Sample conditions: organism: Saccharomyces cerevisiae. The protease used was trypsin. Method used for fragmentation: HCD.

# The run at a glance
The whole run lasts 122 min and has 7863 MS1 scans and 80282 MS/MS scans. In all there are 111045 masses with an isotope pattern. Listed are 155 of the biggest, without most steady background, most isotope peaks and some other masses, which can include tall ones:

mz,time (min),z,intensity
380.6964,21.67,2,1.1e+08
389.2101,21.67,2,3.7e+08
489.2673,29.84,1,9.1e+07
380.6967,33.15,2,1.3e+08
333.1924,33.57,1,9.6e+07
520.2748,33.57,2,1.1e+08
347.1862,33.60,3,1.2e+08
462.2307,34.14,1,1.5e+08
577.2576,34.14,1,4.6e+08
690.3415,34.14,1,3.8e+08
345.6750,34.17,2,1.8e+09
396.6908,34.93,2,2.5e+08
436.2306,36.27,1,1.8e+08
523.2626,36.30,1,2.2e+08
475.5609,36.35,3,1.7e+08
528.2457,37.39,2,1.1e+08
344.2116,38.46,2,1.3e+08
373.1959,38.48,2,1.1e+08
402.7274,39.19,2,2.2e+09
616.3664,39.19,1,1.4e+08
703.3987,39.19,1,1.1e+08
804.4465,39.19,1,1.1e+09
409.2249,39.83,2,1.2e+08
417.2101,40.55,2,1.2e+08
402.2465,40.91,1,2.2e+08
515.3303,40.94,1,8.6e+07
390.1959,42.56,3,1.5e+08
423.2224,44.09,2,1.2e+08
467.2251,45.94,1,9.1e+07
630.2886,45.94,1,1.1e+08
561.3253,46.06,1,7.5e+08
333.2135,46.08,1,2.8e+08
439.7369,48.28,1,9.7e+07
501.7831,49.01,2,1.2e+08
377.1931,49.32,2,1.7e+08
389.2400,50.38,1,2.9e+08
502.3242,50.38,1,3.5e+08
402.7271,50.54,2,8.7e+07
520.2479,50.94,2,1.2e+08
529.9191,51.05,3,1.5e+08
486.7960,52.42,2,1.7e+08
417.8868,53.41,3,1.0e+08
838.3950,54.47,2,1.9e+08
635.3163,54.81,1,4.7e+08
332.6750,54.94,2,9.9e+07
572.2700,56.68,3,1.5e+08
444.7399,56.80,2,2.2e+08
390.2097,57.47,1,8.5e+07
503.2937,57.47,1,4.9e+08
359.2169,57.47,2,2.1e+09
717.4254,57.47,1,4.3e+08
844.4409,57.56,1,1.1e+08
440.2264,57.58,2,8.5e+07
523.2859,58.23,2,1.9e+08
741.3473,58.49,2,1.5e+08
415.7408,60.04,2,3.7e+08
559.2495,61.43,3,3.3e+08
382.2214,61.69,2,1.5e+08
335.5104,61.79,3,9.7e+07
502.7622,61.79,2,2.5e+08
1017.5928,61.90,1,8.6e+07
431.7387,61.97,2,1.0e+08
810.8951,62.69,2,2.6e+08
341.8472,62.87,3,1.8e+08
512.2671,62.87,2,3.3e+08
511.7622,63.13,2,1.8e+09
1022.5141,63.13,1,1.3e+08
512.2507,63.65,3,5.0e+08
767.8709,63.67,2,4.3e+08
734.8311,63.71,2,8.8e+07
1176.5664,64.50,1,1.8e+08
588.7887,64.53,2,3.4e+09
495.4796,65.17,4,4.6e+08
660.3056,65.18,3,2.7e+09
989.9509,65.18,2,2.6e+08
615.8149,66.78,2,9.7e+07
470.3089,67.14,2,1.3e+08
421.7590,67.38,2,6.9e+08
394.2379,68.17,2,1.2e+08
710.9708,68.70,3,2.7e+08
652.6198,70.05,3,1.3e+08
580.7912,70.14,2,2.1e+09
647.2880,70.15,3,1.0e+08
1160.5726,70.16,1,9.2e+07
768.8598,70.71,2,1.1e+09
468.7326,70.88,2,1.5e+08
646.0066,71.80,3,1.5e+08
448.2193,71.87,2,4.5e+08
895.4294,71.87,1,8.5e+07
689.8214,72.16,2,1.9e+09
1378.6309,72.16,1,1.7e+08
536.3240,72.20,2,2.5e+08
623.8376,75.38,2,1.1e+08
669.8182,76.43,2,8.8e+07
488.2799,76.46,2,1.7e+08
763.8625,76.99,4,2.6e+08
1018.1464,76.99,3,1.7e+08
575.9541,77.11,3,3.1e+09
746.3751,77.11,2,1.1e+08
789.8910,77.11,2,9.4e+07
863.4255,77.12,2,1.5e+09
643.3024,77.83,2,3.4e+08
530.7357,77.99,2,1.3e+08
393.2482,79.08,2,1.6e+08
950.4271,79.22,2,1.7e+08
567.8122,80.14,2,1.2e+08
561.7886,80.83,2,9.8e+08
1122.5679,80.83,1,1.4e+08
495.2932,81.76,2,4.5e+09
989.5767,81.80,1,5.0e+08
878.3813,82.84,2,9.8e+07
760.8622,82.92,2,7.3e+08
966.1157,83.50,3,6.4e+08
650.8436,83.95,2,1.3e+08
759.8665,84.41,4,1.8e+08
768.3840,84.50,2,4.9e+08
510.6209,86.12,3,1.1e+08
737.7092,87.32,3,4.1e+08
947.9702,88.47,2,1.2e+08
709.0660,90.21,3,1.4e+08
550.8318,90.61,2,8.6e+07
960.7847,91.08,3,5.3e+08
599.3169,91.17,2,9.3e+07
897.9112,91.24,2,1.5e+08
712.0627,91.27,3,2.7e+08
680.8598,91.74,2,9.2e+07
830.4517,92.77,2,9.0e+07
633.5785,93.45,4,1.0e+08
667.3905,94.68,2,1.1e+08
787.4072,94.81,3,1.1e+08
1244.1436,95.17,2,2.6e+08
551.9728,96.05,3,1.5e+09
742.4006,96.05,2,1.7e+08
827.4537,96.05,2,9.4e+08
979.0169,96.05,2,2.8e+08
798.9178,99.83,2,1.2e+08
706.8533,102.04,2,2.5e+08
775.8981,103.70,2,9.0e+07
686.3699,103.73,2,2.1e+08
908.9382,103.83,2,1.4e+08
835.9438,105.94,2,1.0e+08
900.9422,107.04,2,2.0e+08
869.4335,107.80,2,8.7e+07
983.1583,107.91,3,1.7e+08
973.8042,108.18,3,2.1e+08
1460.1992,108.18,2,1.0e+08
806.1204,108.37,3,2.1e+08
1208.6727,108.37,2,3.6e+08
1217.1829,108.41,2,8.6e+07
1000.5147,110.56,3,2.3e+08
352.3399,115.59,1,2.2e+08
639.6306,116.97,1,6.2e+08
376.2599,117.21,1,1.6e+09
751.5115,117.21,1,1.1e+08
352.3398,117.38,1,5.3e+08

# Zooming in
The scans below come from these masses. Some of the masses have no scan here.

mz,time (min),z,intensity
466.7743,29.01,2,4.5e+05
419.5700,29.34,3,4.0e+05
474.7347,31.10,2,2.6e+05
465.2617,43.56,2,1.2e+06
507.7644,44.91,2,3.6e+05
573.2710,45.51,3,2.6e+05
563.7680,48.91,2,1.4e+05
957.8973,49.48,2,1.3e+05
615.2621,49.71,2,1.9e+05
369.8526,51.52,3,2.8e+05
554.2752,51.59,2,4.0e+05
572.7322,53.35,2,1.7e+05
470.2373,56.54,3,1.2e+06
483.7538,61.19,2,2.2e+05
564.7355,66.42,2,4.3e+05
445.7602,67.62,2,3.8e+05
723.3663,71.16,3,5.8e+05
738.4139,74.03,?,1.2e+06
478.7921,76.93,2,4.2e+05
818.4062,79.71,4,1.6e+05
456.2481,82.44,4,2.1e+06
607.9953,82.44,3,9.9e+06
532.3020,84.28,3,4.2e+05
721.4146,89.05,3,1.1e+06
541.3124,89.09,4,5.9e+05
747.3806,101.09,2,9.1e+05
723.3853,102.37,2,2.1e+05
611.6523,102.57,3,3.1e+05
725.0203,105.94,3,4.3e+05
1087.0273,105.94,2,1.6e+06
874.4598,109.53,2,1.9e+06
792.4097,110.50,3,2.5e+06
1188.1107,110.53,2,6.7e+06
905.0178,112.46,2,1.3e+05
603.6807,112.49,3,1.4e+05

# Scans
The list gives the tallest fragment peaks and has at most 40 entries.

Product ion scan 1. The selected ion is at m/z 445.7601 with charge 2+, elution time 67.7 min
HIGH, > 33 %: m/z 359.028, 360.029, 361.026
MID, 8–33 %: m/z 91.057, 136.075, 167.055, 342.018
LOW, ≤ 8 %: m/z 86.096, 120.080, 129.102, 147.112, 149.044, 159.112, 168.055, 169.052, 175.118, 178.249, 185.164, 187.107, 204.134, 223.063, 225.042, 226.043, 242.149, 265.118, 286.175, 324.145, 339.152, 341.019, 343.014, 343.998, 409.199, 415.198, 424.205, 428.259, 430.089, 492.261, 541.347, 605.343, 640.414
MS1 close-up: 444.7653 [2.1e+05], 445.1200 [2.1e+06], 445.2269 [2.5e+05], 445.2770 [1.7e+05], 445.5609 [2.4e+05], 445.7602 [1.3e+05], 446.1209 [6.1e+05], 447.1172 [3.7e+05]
Peptide: SVVIIGM(ox)R - probable, 90%
Annotation:
imm. L/I	86.10
a2	159.11
y1	175.12
b2	187.11
b3	286.18
y4-CH4SO	428.26
y4	492.26
y5-CH4SO	541.35
y5	605.34
y6-CH4SO	640.41

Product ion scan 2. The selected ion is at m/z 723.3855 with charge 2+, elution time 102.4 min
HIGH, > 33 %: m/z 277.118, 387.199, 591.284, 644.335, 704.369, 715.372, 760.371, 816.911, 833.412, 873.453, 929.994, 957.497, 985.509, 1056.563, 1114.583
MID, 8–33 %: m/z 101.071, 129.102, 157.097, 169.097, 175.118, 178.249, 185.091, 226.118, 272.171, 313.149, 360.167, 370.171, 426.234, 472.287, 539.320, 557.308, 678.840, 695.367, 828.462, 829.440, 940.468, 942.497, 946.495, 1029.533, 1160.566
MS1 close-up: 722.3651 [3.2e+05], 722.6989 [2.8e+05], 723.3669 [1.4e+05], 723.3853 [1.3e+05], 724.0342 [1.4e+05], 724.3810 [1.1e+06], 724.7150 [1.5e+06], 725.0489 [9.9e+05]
Peptide: EFIVQEIDSLPR - secure, 99%
Annotation:
imm. Q	101.07
y1	175.12
y2	272.17
b2	277.12
y4	472.29
y7	829.44
y8-NH3	940.47
y8	957.50
y9	1056.56

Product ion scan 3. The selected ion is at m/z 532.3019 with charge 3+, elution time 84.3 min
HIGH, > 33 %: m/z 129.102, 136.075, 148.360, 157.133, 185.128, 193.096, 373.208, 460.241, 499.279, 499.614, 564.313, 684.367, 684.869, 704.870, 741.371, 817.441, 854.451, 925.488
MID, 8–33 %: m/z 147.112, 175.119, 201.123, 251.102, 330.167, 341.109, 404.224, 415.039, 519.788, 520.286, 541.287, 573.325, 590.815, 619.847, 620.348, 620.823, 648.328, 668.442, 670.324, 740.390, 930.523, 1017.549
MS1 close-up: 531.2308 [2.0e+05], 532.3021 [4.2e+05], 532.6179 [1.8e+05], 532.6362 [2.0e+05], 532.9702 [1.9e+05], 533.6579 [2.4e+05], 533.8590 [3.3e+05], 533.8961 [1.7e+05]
Peptide: VKESIIALAEHAASR - secure, 99%
Annotation:
y1	175.12
internal ESI	330.17
y4	404.22
y14³⁺	499.28
y14³⁺ iso1	499.61
y10²⁺	519.79
y10²⁺ iso1	520.29
y5	541.29
y12²⁺	619.85
y12²⁺ iso1	620.35
y6	670.32
y13²⁺	684.37
y13²⁺ iso1	684.87
y7	741.37
y8	854.45
y9	925.49

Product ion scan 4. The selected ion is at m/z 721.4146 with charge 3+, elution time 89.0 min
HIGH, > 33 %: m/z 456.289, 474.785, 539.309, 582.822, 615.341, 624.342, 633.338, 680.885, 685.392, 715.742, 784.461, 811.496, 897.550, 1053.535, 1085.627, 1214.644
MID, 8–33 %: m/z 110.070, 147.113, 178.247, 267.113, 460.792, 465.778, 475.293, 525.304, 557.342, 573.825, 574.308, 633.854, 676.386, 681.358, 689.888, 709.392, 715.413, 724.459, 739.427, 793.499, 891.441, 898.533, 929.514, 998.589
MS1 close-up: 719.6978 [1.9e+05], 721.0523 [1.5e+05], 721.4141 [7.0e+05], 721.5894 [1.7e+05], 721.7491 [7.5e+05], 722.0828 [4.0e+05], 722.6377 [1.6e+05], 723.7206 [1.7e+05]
Peptide: RLVELLSHESTLVQTPALR - secure, 99%
Annotation:
imm. H	110.07
y4	456.29
b8-H2O²⁺	465.78
b8²⁺	474.79
b9²⁺	539.31
y5	557.34
b10-H2O²⁺	573.83
b10-NH3²⁺	574.31
b10²⁺	582.82
b11-H2O²⁺	624.34
b11²⁺	633.34
b12-H2O²⁺	680.89
y6	685.39
b12²⁺	689.89
precursor-H2O³⁺	715.41
precursor-NH3³⁺	715.74
b6	724.46
b13²⁺	739.43
y7	784.46
b7-H2O	793.50
b7	811.50
y8	897.55
b17-NH3²⁺	929.51
y9	998.59
y10	1085.63

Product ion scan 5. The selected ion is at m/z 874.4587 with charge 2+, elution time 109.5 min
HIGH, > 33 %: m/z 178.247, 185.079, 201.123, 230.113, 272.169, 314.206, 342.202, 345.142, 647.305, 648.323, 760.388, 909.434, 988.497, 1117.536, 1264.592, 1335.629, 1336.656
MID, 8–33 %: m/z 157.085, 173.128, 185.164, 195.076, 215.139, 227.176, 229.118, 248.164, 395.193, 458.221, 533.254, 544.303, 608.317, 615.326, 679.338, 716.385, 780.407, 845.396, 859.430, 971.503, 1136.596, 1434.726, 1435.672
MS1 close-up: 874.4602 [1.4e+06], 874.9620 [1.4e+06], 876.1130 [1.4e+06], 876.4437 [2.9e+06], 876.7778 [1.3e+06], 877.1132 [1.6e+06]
Peptide: SLLVAFEEVINQEEK - secure, 99%
Annotation:
a2	173.13
b2	201.12
internal LL	227.18
internal EV	229.12
b3	314.21
internal EVI	342.20
y4	533.25
y5	647.31
y6	760.39
y8	988.50
y9	1117.54
y10	1264.59
y11	1335.63
y12	1434.73

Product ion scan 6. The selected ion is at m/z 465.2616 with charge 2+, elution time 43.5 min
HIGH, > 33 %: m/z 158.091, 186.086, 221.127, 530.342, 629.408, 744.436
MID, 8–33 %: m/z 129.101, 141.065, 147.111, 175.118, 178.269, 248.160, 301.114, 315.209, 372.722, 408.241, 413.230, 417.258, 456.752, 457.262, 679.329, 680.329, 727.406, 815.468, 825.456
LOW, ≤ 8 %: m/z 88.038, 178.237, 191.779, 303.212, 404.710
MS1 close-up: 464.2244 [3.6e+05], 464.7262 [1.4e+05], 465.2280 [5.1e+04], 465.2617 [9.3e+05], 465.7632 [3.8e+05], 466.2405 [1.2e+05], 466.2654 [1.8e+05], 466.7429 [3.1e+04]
Peptide: NADVLNKR - secure, 99%
Annotation:
imm. D	88.04
a2	158.09
y1	175.12
b2	186.09
b3	301.11
y2	303.21
y5²⁺	315.21
y6²⁺	372.72
y7²⁺	408.24
y3	417.26
precursor-NH3²⁺	456.75
y4	530.34
y5	629.41
y6-NH3	727.41
y6	744.44
y7	815.47

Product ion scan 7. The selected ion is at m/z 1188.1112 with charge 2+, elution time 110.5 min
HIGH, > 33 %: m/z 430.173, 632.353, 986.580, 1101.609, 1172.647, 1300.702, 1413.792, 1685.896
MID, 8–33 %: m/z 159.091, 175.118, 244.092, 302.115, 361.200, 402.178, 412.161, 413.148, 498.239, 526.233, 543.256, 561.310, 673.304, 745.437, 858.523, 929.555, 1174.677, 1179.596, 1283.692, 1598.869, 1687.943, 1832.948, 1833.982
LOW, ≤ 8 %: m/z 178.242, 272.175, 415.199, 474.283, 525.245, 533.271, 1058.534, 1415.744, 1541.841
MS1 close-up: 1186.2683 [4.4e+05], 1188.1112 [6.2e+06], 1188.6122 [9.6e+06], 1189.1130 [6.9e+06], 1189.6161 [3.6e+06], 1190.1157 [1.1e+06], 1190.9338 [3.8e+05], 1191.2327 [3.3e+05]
Peptide: QDWIFSGQLQAN(deam)GALIASLWR - secure, 99%
Annotation:
imm. W	159.09
y1	175.12
b2	244.09
internal DW	302.12
y2	361.20
a3	402.18
b3-H2O	412.16
b3-NH3	413.15
internal DWI	415.20
b3	430.17
y3	474.28
b4-H2O	525.25
b4-NH3	526.23
b4	543.26
y4	561.31
y5	632.35
b5-NH3	673.30
y6	745.44
y7	858.52
y8	929.56
y9	986.58
y10	1101.61
y11	1172.65
precursor-NH3²⁺	1179.60
y12-NH3	1283.69
y12	1300.70
y13	1413.79
y14	1541.84
y15	1598.87
y16	1685.90
y17	1832.95

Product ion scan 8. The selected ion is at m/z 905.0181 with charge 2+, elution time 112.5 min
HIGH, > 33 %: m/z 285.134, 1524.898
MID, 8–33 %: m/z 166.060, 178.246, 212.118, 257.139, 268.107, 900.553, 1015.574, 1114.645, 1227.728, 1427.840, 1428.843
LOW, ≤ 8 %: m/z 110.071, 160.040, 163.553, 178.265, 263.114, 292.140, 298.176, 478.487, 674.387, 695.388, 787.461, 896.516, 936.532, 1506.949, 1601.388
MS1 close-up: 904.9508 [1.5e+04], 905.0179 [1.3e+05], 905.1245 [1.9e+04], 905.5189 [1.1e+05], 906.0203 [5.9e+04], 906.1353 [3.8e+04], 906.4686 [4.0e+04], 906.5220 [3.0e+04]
Peptide: FHPSLLVDLLTSLTPR - secure, 99%
Annotation:
imm. H	110.07
a2	257.14
b2	285.13
internal PSL	298.18
y6	674.39
b6	695.39
y7	787.46
precursor-NH3²⁺	896.52
y8	900.55
y9	1015.57
y10	1114.65
y11	1227.73
y13	1427.84
y13 iso1	1428.84
y14	1524.90

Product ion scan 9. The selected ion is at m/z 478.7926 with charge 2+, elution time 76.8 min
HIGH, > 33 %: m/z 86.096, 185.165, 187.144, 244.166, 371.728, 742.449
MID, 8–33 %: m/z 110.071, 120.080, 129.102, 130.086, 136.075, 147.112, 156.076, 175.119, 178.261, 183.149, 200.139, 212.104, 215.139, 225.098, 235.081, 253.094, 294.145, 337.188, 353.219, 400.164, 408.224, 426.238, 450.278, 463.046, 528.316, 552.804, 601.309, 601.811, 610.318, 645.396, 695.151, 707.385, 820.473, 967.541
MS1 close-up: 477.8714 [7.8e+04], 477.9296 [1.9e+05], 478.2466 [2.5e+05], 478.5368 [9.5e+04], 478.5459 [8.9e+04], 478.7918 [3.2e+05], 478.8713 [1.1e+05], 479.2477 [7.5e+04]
Peptide: TIPNITIGK - secure, 99%
Annotation:
imm. L/I	86.10
y1-H2O	129.10
y1-NH3	130.09
y1	147.11
a2	187.14
internal PN	212.10
b2	215.14
y7²⁺	371.73
b4-H2O	408.22
b4	426.24
y6	645.40
y7	742.45

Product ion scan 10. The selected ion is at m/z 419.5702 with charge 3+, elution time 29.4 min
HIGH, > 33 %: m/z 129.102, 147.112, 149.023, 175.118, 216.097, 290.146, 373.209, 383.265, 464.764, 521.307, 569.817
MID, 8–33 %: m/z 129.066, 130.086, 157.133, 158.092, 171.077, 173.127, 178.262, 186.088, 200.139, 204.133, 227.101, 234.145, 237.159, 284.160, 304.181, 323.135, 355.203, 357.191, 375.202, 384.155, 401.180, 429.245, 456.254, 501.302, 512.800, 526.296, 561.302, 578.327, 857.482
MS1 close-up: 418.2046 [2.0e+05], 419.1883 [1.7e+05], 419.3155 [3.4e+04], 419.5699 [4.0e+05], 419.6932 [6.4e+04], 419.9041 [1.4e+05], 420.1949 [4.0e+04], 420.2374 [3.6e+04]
Peptide: TNLANNKKPEK - secure, 99%
Annotation:
y1-H2O	129.10
y1-NH3	130.09
y1	147.11
internal AN-CO	158.09
internal AN	186.09
b2	216.10
internal PE	227.10
internal NNK	357.19
y3	373.21
y7²⁺	429.25
y8-NH3²⁺	456.25
y8²⁺	464.76
y4	501.30
y9²⁺	521.31
y10-NH3²⁺	569.82
y10²⁺	578.33
y7	857.48

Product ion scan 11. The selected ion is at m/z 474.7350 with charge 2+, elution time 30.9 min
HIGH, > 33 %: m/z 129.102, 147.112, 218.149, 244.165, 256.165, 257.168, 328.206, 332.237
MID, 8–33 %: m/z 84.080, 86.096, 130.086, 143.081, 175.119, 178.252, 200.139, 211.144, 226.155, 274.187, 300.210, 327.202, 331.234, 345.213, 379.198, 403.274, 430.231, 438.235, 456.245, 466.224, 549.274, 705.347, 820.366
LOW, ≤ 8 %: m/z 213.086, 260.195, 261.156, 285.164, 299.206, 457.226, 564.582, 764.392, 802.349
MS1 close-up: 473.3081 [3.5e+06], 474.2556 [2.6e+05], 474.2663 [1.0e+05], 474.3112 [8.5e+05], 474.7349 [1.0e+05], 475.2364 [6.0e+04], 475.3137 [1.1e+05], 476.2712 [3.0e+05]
Peptide: KDDDNTLK - probable, 90%
Annotation:
imm. K-NH3	84.08
imm. L/I	86.10
y1-H2O	129.10
y1-NH3	130.09
y1	147.11
y2	260.20
precursor-NH3²⁺	466.22
y6	705.35
b7	802.35
y7	820.37

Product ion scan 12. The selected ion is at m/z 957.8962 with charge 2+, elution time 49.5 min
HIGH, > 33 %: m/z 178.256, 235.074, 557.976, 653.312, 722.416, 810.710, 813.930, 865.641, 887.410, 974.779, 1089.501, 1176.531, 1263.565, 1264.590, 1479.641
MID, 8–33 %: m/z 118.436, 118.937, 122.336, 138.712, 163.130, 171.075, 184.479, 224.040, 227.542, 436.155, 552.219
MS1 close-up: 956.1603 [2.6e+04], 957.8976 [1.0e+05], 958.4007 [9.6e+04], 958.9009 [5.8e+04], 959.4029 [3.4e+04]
Peptide: SM(ox)NSSESSTTSFSSGSTSK - probable, 90%
Annotation:
b2-CH4SO	171.08
b2	235.07
y7	653.31
y9	887.41
y11	1089.50
y12	1176.53
y13	1263.57
y15	1479.64

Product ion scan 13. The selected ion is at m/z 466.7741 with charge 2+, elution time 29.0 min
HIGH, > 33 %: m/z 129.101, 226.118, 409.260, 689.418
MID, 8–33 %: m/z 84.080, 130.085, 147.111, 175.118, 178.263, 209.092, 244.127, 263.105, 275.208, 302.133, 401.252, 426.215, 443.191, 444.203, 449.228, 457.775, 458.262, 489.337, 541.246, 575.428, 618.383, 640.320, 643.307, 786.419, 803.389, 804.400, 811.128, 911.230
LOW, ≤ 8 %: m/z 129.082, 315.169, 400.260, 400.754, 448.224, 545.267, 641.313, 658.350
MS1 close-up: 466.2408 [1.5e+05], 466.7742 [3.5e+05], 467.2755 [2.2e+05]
Peptide: DKAETLKK - secure, 99%
Annotation:
imm. K-NH3	84.08
y1-H2O	129.10
y1-NH3	130.09
y1	147.11
b2-H2O	226.12
b2	244.13
y2	275.21
internal AET	302.13
b3	315.17
y7-H2O²⁺	400.26
y7-NH3²⁺	400.75
y7²⁺	409.26
b4	444.20
precursor-H2O²⁺	457.78
precursor-NH3²⁺	458.26
y4	489.34
b5	545.27
y5	618.38
b6-H2O	640.32
b6-NH3	641.31
b6	658.35
y6	689.42

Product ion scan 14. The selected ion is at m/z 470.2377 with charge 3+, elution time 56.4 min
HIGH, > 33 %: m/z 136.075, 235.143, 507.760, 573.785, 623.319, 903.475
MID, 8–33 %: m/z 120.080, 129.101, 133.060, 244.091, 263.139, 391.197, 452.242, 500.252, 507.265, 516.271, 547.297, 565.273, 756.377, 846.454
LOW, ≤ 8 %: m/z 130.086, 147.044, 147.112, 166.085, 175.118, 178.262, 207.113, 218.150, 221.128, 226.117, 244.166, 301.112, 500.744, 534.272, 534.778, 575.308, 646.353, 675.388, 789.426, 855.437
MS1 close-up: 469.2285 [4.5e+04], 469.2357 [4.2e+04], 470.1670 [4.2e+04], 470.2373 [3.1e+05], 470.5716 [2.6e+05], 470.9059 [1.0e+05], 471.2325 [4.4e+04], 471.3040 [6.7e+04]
Peptide: YVDQGGNKRPGAF - secure, 99%
Annotation:
imm. F	120.08
imm. Y	136.08
y1	166.09
internal PGA	226.12
a2	235.14
internal DQ	244.09
b2	263.14
internal DQG	301.11
y4	391.20
y9²⁺	452.24
y10-NH3²⁺	507.76
y10²⁺	516.27
y5	547.30
y11-NH3²⁺	565.27
y11²⁺	573.79
y12²⁺	623.32
y6	675.39
y7	789.43
y8	846.45
y9	903.48

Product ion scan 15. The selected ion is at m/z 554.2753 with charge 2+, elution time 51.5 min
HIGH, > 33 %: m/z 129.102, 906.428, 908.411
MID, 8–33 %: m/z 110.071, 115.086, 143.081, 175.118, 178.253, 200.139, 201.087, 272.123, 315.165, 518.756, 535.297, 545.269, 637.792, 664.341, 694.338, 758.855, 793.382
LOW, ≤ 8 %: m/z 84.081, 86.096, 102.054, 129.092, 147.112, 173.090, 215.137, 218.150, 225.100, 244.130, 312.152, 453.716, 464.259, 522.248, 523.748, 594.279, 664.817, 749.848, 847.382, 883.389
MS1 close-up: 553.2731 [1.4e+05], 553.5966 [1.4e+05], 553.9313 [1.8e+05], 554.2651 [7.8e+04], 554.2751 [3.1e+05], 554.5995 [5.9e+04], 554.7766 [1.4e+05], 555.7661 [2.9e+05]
Peptide: AKDEEAAFAR - secure, 99%
Annotation:
imm. K-NH3	84.08
imm. E	102.05
y1	175.12
b2	200.14
internal EAA	272.12
b3	315.17
y4	464.26
y9²⁺	518.76
y5	535.30
precursor-H2O²⁺	545.27
y6	664.34
y7	793.38
y8	908.41

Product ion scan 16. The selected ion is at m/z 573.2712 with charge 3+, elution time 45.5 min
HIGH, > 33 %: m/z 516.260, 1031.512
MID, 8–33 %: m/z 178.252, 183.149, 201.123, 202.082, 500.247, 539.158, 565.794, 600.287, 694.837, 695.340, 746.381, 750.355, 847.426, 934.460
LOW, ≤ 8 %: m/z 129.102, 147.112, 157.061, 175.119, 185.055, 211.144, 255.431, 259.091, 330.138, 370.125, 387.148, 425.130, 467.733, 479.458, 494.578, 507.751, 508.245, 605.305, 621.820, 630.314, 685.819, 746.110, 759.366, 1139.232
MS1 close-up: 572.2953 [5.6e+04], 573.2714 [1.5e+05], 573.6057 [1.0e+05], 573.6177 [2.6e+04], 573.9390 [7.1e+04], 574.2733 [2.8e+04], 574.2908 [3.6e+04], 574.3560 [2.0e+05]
Peptide: SNQEEVPSTGEEQKR - secure, 99%
Annotation:
y1	175.12
b2-NH3	185.06
b2	202.08
internal EE	259.09
b3	330.14
internal QEE	387.15
y8²⁺	467.73
y9-NH3²⁺	507.75
y9²⁺	516.26
y10²⁺	565.79
y11²⁺	630.31
y12²⁺	694.84
y12²⁺ iso1	695.34
y6	746.38
y13-NH3²⁺	750.36
y7	847.43
y8	934.46
y9	1031.51

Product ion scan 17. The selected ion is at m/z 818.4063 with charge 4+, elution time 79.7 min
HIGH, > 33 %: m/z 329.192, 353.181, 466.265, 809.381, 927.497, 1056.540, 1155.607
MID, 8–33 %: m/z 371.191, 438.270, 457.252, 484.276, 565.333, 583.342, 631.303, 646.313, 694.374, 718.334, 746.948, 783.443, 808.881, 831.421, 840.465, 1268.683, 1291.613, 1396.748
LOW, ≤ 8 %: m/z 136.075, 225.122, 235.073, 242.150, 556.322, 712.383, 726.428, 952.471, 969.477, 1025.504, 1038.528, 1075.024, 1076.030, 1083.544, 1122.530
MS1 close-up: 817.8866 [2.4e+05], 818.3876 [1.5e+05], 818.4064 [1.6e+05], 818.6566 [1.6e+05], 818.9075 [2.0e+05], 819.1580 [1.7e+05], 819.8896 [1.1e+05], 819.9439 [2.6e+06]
Peptide: NPAPM(ox)HGHVILGSDHM(ox)PILVYQISPEETR - uncertain, 60%
Annotation:
imm. Y	136.08
y5	631.30
b18³⁺	646.31
y6	718.33
y7	831.42
b19²⁺	1025.50
b20²⁺	1075.02
y9	1122.53

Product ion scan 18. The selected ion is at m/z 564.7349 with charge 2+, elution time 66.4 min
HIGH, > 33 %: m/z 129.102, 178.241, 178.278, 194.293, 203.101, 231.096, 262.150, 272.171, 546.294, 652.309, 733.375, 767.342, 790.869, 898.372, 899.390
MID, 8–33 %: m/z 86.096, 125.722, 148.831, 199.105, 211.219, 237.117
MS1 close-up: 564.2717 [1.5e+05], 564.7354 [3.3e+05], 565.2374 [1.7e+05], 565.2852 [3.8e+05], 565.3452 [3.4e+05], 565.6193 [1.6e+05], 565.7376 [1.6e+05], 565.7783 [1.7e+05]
Peptide: TEMDGFADSR - probable, 90%
Annotation:
a2	203.10
b2	231.10
y2	262.15
y6	652.31
y7	767.34
y8	898.37

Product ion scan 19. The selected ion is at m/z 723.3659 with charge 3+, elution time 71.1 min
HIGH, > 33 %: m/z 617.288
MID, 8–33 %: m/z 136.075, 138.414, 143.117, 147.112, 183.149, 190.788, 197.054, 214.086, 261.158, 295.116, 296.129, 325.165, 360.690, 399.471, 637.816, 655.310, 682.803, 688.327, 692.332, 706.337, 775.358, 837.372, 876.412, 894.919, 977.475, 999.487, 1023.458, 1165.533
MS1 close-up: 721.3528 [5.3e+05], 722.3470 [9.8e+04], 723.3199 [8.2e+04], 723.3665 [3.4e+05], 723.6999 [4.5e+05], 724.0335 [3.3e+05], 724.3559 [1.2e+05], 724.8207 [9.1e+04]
Peptide: GIPITAEHAISTTTSAPSGDNK - probable, 90%
Annotation:
a2	143.12
y1	147.11
y2	261.16
y6	617.29
y7	688.33
y8	775.36
y9	876.41
y20²⁺	999.49
y12	1165.53

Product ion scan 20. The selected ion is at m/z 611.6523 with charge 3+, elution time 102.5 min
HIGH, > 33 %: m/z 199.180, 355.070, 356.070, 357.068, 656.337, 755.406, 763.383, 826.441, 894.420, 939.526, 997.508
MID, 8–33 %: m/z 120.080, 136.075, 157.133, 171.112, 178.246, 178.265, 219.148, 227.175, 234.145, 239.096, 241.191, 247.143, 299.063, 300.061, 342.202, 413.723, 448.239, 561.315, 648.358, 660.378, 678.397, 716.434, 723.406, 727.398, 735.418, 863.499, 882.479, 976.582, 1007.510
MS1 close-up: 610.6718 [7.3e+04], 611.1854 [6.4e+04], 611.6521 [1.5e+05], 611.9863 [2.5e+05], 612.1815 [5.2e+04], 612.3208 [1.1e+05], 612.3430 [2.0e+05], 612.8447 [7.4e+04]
Peptide: GRLEEAVALMDSIDVSK - secure, 99%
Annotation:
internal AV	171.11
y2	234.15
b8²⁺	413.72
y4	448.24
y6	648.36
b6	656.34
b7	755.41
y7	763.38
b8	826.44
y8	894.42
b9	939.53
y9	1007.51
Probably co-isolated: LIDFGSAVVFR (2+), giving b2 227.18, b3 342.20, y6 678.40, y7 735.42, y8 882.48, y9 997.51

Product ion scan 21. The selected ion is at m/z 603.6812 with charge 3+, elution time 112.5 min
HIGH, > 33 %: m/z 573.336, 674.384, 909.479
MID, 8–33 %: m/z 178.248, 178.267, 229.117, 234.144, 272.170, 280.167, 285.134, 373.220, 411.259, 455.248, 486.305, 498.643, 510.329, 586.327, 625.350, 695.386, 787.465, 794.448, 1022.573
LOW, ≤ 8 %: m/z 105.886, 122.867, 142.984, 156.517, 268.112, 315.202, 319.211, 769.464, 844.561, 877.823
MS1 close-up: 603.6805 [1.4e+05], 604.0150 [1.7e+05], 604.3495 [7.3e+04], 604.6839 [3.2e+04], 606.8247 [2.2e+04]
The same neutral mass as scan 8, in a different charge state and at about the same time. The peaks in common include that scan's b2, b6, y6 and y7.
Peptide: FHPSLLVDLLTSLTPR - secure, 99%
Annotation:
internal DL	229.12
y2	272.17
b2	285.13
y3	373.22
internal PSLL	411.26
b8²⁺	455.25
y4	486.31
internal PSLLV	510.33
y5	573.34
y6	674.38
b6	695.39
y7-H2O	769.46
y7	787.47
b7	794.45
b8	909.48
b9	1022.57

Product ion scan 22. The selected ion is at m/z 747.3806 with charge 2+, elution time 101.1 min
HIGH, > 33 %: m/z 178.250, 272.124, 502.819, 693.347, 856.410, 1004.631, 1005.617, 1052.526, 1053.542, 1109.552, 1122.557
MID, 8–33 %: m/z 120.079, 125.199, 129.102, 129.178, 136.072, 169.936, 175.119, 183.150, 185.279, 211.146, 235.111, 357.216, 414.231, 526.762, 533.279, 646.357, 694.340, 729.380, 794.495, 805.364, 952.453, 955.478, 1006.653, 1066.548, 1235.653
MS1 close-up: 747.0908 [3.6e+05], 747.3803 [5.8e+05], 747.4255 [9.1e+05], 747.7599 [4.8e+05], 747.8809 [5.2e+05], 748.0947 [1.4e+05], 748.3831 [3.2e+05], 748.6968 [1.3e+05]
Peptide: VGDLGPVYGFQWR - secure, 99%
Annotation:
imm. F	120.08
a2	129.10
y1	175.12
b3	272.12
y5	693.35
y6	856.41
y7	955.48
y8	1052.53
y9	1109.55

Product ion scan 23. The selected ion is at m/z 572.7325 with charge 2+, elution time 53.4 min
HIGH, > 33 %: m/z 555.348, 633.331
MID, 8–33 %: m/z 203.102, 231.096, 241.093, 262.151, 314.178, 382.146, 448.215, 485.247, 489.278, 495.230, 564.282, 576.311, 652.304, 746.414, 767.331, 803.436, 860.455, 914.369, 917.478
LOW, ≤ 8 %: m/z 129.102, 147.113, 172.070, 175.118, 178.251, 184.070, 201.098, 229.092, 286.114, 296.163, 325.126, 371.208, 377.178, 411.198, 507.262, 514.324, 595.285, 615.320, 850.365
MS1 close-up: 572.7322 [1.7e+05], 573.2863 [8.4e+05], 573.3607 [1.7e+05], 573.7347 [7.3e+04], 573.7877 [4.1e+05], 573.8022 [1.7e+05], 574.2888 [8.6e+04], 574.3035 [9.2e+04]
Relative to scan 18, the neutral mass is about 16.00 Da heavier. Shared peaks include that scan's b2, y2, y6 and y7. Moved by the same mass: that scan's y8 to 914.37.
Peptide: TEM(ox)DGFADSR - secure, 99%
Annotation:
y1	175.12
a2	203.10
b2	231.10
y2	262.15
y3	377.18
y4	448.22
y5	595.29
y6	652.30
y7	767.33
y8-CH4SO	850.37
y8	914.37

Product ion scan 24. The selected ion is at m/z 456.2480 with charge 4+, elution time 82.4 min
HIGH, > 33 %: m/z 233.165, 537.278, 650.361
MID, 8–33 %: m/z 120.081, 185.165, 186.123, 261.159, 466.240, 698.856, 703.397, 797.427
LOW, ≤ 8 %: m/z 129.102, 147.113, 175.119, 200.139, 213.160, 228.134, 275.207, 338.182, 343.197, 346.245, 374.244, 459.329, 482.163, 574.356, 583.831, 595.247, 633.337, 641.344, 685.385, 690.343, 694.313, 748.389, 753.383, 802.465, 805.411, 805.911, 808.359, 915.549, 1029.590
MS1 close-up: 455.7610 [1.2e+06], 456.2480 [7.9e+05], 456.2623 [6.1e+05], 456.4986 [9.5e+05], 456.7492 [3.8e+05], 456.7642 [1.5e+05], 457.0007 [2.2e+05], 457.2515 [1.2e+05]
Peptide: VLNVDDHNLVEDLAKK - secure, 99%
Annotation:
y1-H2O	129.10
y1	147.11
a2	185.17
b2	213.16
y2	275.21
y6-H2O²⁺	343.20
y3	346.25
y4	459.33
y12³⁺	466.24
internal DDHN	482.16
y14³⁺	537.28
y5	574.36
y10²⁺	583.83
y11²⁺	641.34
y6-H2O	685.39
y12-NH3²⁺	690.34
y12²⁺	698.86
y6	703.40
y13²⁺	748.39
y7	802.47
y14²⁺	805.41
y14²⁺ iso1	805.91
y8	915.55
y9	1029.59

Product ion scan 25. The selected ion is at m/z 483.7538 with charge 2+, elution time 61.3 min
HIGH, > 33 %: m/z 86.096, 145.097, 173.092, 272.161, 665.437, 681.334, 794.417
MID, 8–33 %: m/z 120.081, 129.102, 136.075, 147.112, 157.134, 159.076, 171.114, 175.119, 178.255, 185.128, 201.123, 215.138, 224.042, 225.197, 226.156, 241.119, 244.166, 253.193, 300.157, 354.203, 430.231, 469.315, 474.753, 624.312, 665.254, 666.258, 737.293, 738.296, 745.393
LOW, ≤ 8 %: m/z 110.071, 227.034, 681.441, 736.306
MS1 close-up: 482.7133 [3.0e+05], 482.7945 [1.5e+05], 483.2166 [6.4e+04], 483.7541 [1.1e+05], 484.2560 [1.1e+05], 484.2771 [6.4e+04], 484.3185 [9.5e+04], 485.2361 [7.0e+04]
Peptide: TAIGSQSFR - secure, 99%
Annotation:
imm. L/I	86.10
imm. F	120.08
a2	145.10
internal AI-CO	157.13
internal IG	171.11
b2	173.09
y1	175.12
internal AI	185.13
b5	430.23
precursor-H2O²⁺	474.75
y5	624.31
y6	681.33
y7	794.42

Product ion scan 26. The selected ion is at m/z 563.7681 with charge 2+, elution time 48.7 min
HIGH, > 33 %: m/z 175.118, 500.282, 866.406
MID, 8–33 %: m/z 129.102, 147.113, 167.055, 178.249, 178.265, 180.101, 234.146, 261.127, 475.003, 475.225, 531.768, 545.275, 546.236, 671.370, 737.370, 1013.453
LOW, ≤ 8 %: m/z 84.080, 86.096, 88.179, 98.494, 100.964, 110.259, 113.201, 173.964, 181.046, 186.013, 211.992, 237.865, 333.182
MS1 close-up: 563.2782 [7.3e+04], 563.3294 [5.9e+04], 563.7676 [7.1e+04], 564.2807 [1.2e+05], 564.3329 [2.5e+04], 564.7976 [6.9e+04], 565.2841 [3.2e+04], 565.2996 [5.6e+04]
Peptide: IM(ox)ESSSELSK - secure, 99%
Annotation:
imm. K-NH3	84.08
imm. L/I	86.10
y1-H2O	129.10
y1	147.11
y2	234.15
b2	261.13
precursor-CH4SO²⁺	531.77
y7	737.37
y8	866.41
y9	1013.45

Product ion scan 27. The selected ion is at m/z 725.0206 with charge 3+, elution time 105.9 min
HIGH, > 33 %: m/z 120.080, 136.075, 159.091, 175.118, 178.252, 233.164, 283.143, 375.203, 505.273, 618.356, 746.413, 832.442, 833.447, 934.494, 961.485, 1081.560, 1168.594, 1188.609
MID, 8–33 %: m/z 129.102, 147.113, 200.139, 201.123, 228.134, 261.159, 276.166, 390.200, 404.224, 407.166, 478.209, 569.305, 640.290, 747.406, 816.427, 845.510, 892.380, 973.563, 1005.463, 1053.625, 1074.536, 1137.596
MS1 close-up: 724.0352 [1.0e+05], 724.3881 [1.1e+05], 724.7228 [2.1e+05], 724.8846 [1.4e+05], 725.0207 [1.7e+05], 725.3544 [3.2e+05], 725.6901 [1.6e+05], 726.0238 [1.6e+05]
Peptide: YGWAWNNISFTSQLTQTR - secure, 99%
Annotation:
imm. F	120.08
imm. Y	136.08
imm. W	159.09
y1	175.12
internal NI-CO	200.14
internal IS	201.12
internal NI	228.13
y2	276.17
y3	404.22
b3	407.17
b4	478.21
y4	505.27
y5	618.36
y6	746.41
y7-NH3	816.43
y7	833.45
b7	892.38
y8	934.49
b8	1005.46
y9	1081.56
y10	1168.59

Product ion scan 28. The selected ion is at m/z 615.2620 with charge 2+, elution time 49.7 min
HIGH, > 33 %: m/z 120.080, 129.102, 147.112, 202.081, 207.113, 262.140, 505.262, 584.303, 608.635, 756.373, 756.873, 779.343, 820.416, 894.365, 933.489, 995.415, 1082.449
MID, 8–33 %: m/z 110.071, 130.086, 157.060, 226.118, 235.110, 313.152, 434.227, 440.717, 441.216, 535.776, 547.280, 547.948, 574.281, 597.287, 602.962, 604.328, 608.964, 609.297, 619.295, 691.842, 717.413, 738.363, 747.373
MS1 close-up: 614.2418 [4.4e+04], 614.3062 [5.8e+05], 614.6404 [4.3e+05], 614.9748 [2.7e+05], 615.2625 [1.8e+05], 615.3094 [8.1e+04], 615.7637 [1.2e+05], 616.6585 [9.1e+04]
Peptide: FSTDDEEATSK - secure, 99%
Annotation:
imm. F	120.08
y1-H2O	129.10
y1-NH3	130.09
y1	147.11
a2	207.11
b2	235.11
y7	779.34
y8	894.37
y9	995.42
y10	1082.45
Probably co-isolated: SNKETNPHSELVATADK (3+), giving b2 202.08, y2 262.14, y4 434.23, y5 505.26, y6 604.33, y7 717.41, y9 933.49

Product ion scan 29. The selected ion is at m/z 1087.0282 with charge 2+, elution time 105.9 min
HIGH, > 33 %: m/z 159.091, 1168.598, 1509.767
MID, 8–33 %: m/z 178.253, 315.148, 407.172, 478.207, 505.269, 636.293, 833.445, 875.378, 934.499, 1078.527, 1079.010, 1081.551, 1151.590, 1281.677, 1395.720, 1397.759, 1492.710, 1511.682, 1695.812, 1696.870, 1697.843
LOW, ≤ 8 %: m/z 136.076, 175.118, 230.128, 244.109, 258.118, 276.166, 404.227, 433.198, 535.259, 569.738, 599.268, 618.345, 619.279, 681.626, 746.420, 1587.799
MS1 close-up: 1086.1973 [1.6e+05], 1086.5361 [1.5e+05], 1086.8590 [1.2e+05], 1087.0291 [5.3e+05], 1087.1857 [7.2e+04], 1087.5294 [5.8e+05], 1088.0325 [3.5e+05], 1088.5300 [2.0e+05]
Same neutral mass as scan 27, in a different charge state and at about the same time. The peaks in common include scan 27's y3, y4, y5, y6, y7, y8, y9 and y10.
Peptide: YGWAWNNISFTSQLTQTR - secure, 99%
Annotation:
imm. Y	136.08
imm. W	159.09
y1	175.12
internal GW	244.11
y2	276.17
y3	404.23
b3	407.17
b4	478.21
y4	505.27
y5	618.35
y6	746.42
y7	833.45
y8	934.50
precursor-NH3²⁺	1078.53
y9	1081.55
y10-NH3	1151.59
y10	1168.60
y11	1281.68
y12	1395.72
y13-NH3	1492.71
y13	1509.77
y14	1695.81

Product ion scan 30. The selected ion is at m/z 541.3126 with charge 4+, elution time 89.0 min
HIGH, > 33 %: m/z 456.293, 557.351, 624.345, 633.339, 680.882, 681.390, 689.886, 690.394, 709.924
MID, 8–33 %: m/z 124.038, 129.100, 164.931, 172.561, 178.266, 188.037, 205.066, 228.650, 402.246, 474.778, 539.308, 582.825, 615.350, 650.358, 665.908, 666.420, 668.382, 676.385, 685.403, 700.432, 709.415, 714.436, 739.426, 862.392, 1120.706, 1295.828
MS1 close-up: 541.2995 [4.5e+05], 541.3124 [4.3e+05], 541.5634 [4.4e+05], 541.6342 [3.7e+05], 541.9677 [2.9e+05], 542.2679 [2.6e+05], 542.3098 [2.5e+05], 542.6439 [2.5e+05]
Same neutral mass as scan 4, in a different charge state and at about the same time. The peaks in common include scan 4's b9²⁺, b10²⁺, b11²⁺, b12²⁺, b13²⁺, y4, y5 and y6.
Peptide: RLVELLSHESTLVQTPALR - probable, 90%
Annotation:
y4²⁺	228.65
y4	456.29
b8²⁺	474.78
b9²⁺	539.31
y5	557.35
b10²⁺	582.83
b11-H2O²⁺	624.35
b11²⁺	633.34
y6-NH3	668.38
b12-H2O²⁺	680.88
b12-H2O²⁺ iso1	681.39
y6	685.40
b12²⁺	689.89
b12²⁺ iso1	690.39
b13²⁺	739.43

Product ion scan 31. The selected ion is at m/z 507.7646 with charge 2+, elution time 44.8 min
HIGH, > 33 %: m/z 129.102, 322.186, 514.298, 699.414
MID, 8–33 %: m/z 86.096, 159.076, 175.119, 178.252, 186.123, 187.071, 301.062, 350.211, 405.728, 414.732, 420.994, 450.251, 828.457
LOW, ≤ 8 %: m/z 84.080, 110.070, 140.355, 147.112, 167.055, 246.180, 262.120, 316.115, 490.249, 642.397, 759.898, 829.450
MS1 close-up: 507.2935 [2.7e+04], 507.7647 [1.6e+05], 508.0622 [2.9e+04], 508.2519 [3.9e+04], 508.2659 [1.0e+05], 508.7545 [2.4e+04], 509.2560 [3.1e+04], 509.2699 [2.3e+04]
Peptide: DAEGKPLER - secure, 99%
Annotation:
imm. K-NH3	84.08
imm. L/I	86.10
a2	159.08
y1	175.12
internal GK	186.12
b2	187.07
b3	316.12
y6²⁺	350.21
y7-H2O²⁺	405.73
y7²⁺	414.73
y8²⁺	450.25
y4	514.30
y5	642.40
y6	699.41
y7	828.46

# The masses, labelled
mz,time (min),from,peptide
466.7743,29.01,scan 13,DKAETLKK
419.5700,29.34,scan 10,TNLANNKKPEK
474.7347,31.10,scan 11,KDDDNTLK
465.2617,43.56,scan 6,NADVLNKR
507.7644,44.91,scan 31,DAEGKPLER
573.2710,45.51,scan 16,SNQEEVPSTGEEQKR
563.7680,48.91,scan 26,IM(ox)ESSSELSK
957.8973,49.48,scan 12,SM(ox)NSSESSTTSFSSGSTSK
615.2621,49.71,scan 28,FSTDDEEATSK
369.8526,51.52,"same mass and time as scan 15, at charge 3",AKDEEAAFAR
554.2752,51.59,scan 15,AKDEEAAFAR
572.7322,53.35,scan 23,TEM(ox)DGFADSR
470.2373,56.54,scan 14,YVDQGGNKRPGAF
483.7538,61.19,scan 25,TAIGSQSFR
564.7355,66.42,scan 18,TEMDGFADSR
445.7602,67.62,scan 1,SVVIIGM(ox)R
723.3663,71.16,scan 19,GIPITAEHAISTTTSAPSGDNK
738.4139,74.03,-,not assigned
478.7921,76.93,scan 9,TIPNITIGK
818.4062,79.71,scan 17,NPAPM(ox)HGHVILGSDHM(ox)PILVYQISPEETR (uncertain)
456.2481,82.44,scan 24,VLNVDDHNLVEDLAKK
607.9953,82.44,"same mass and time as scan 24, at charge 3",VLNVDDHNLVEDLAKK
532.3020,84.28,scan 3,VKESIIALAEHAASR
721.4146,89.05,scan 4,RLVELLSHESTLVQTPALR
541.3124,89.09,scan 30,RLVELLSHESTLVQTPALR
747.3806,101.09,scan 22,VGDLGPVYGFQWR
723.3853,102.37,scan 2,EFIVQEIDSLPR
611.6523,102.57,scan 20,GRLEEAVALMDSIDVSK
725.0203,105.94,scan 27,YGWAWNNISFTSQLTQTR
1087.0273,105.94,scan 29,YGWAWNNISFTSQLTQTR
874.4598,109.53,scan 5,SLLVAFEEVINQEEK
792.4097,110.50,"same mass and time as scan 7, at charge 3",QDWIFSGQLQAN(deam)GALIASLWR
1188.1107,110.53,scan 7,QDWIFSGQLQAN(deam)GALIASLWR
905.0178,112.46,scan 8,FHPSLLVDLLTSLTPR
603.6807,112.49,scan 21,FHPSLLVDLLTSLTPR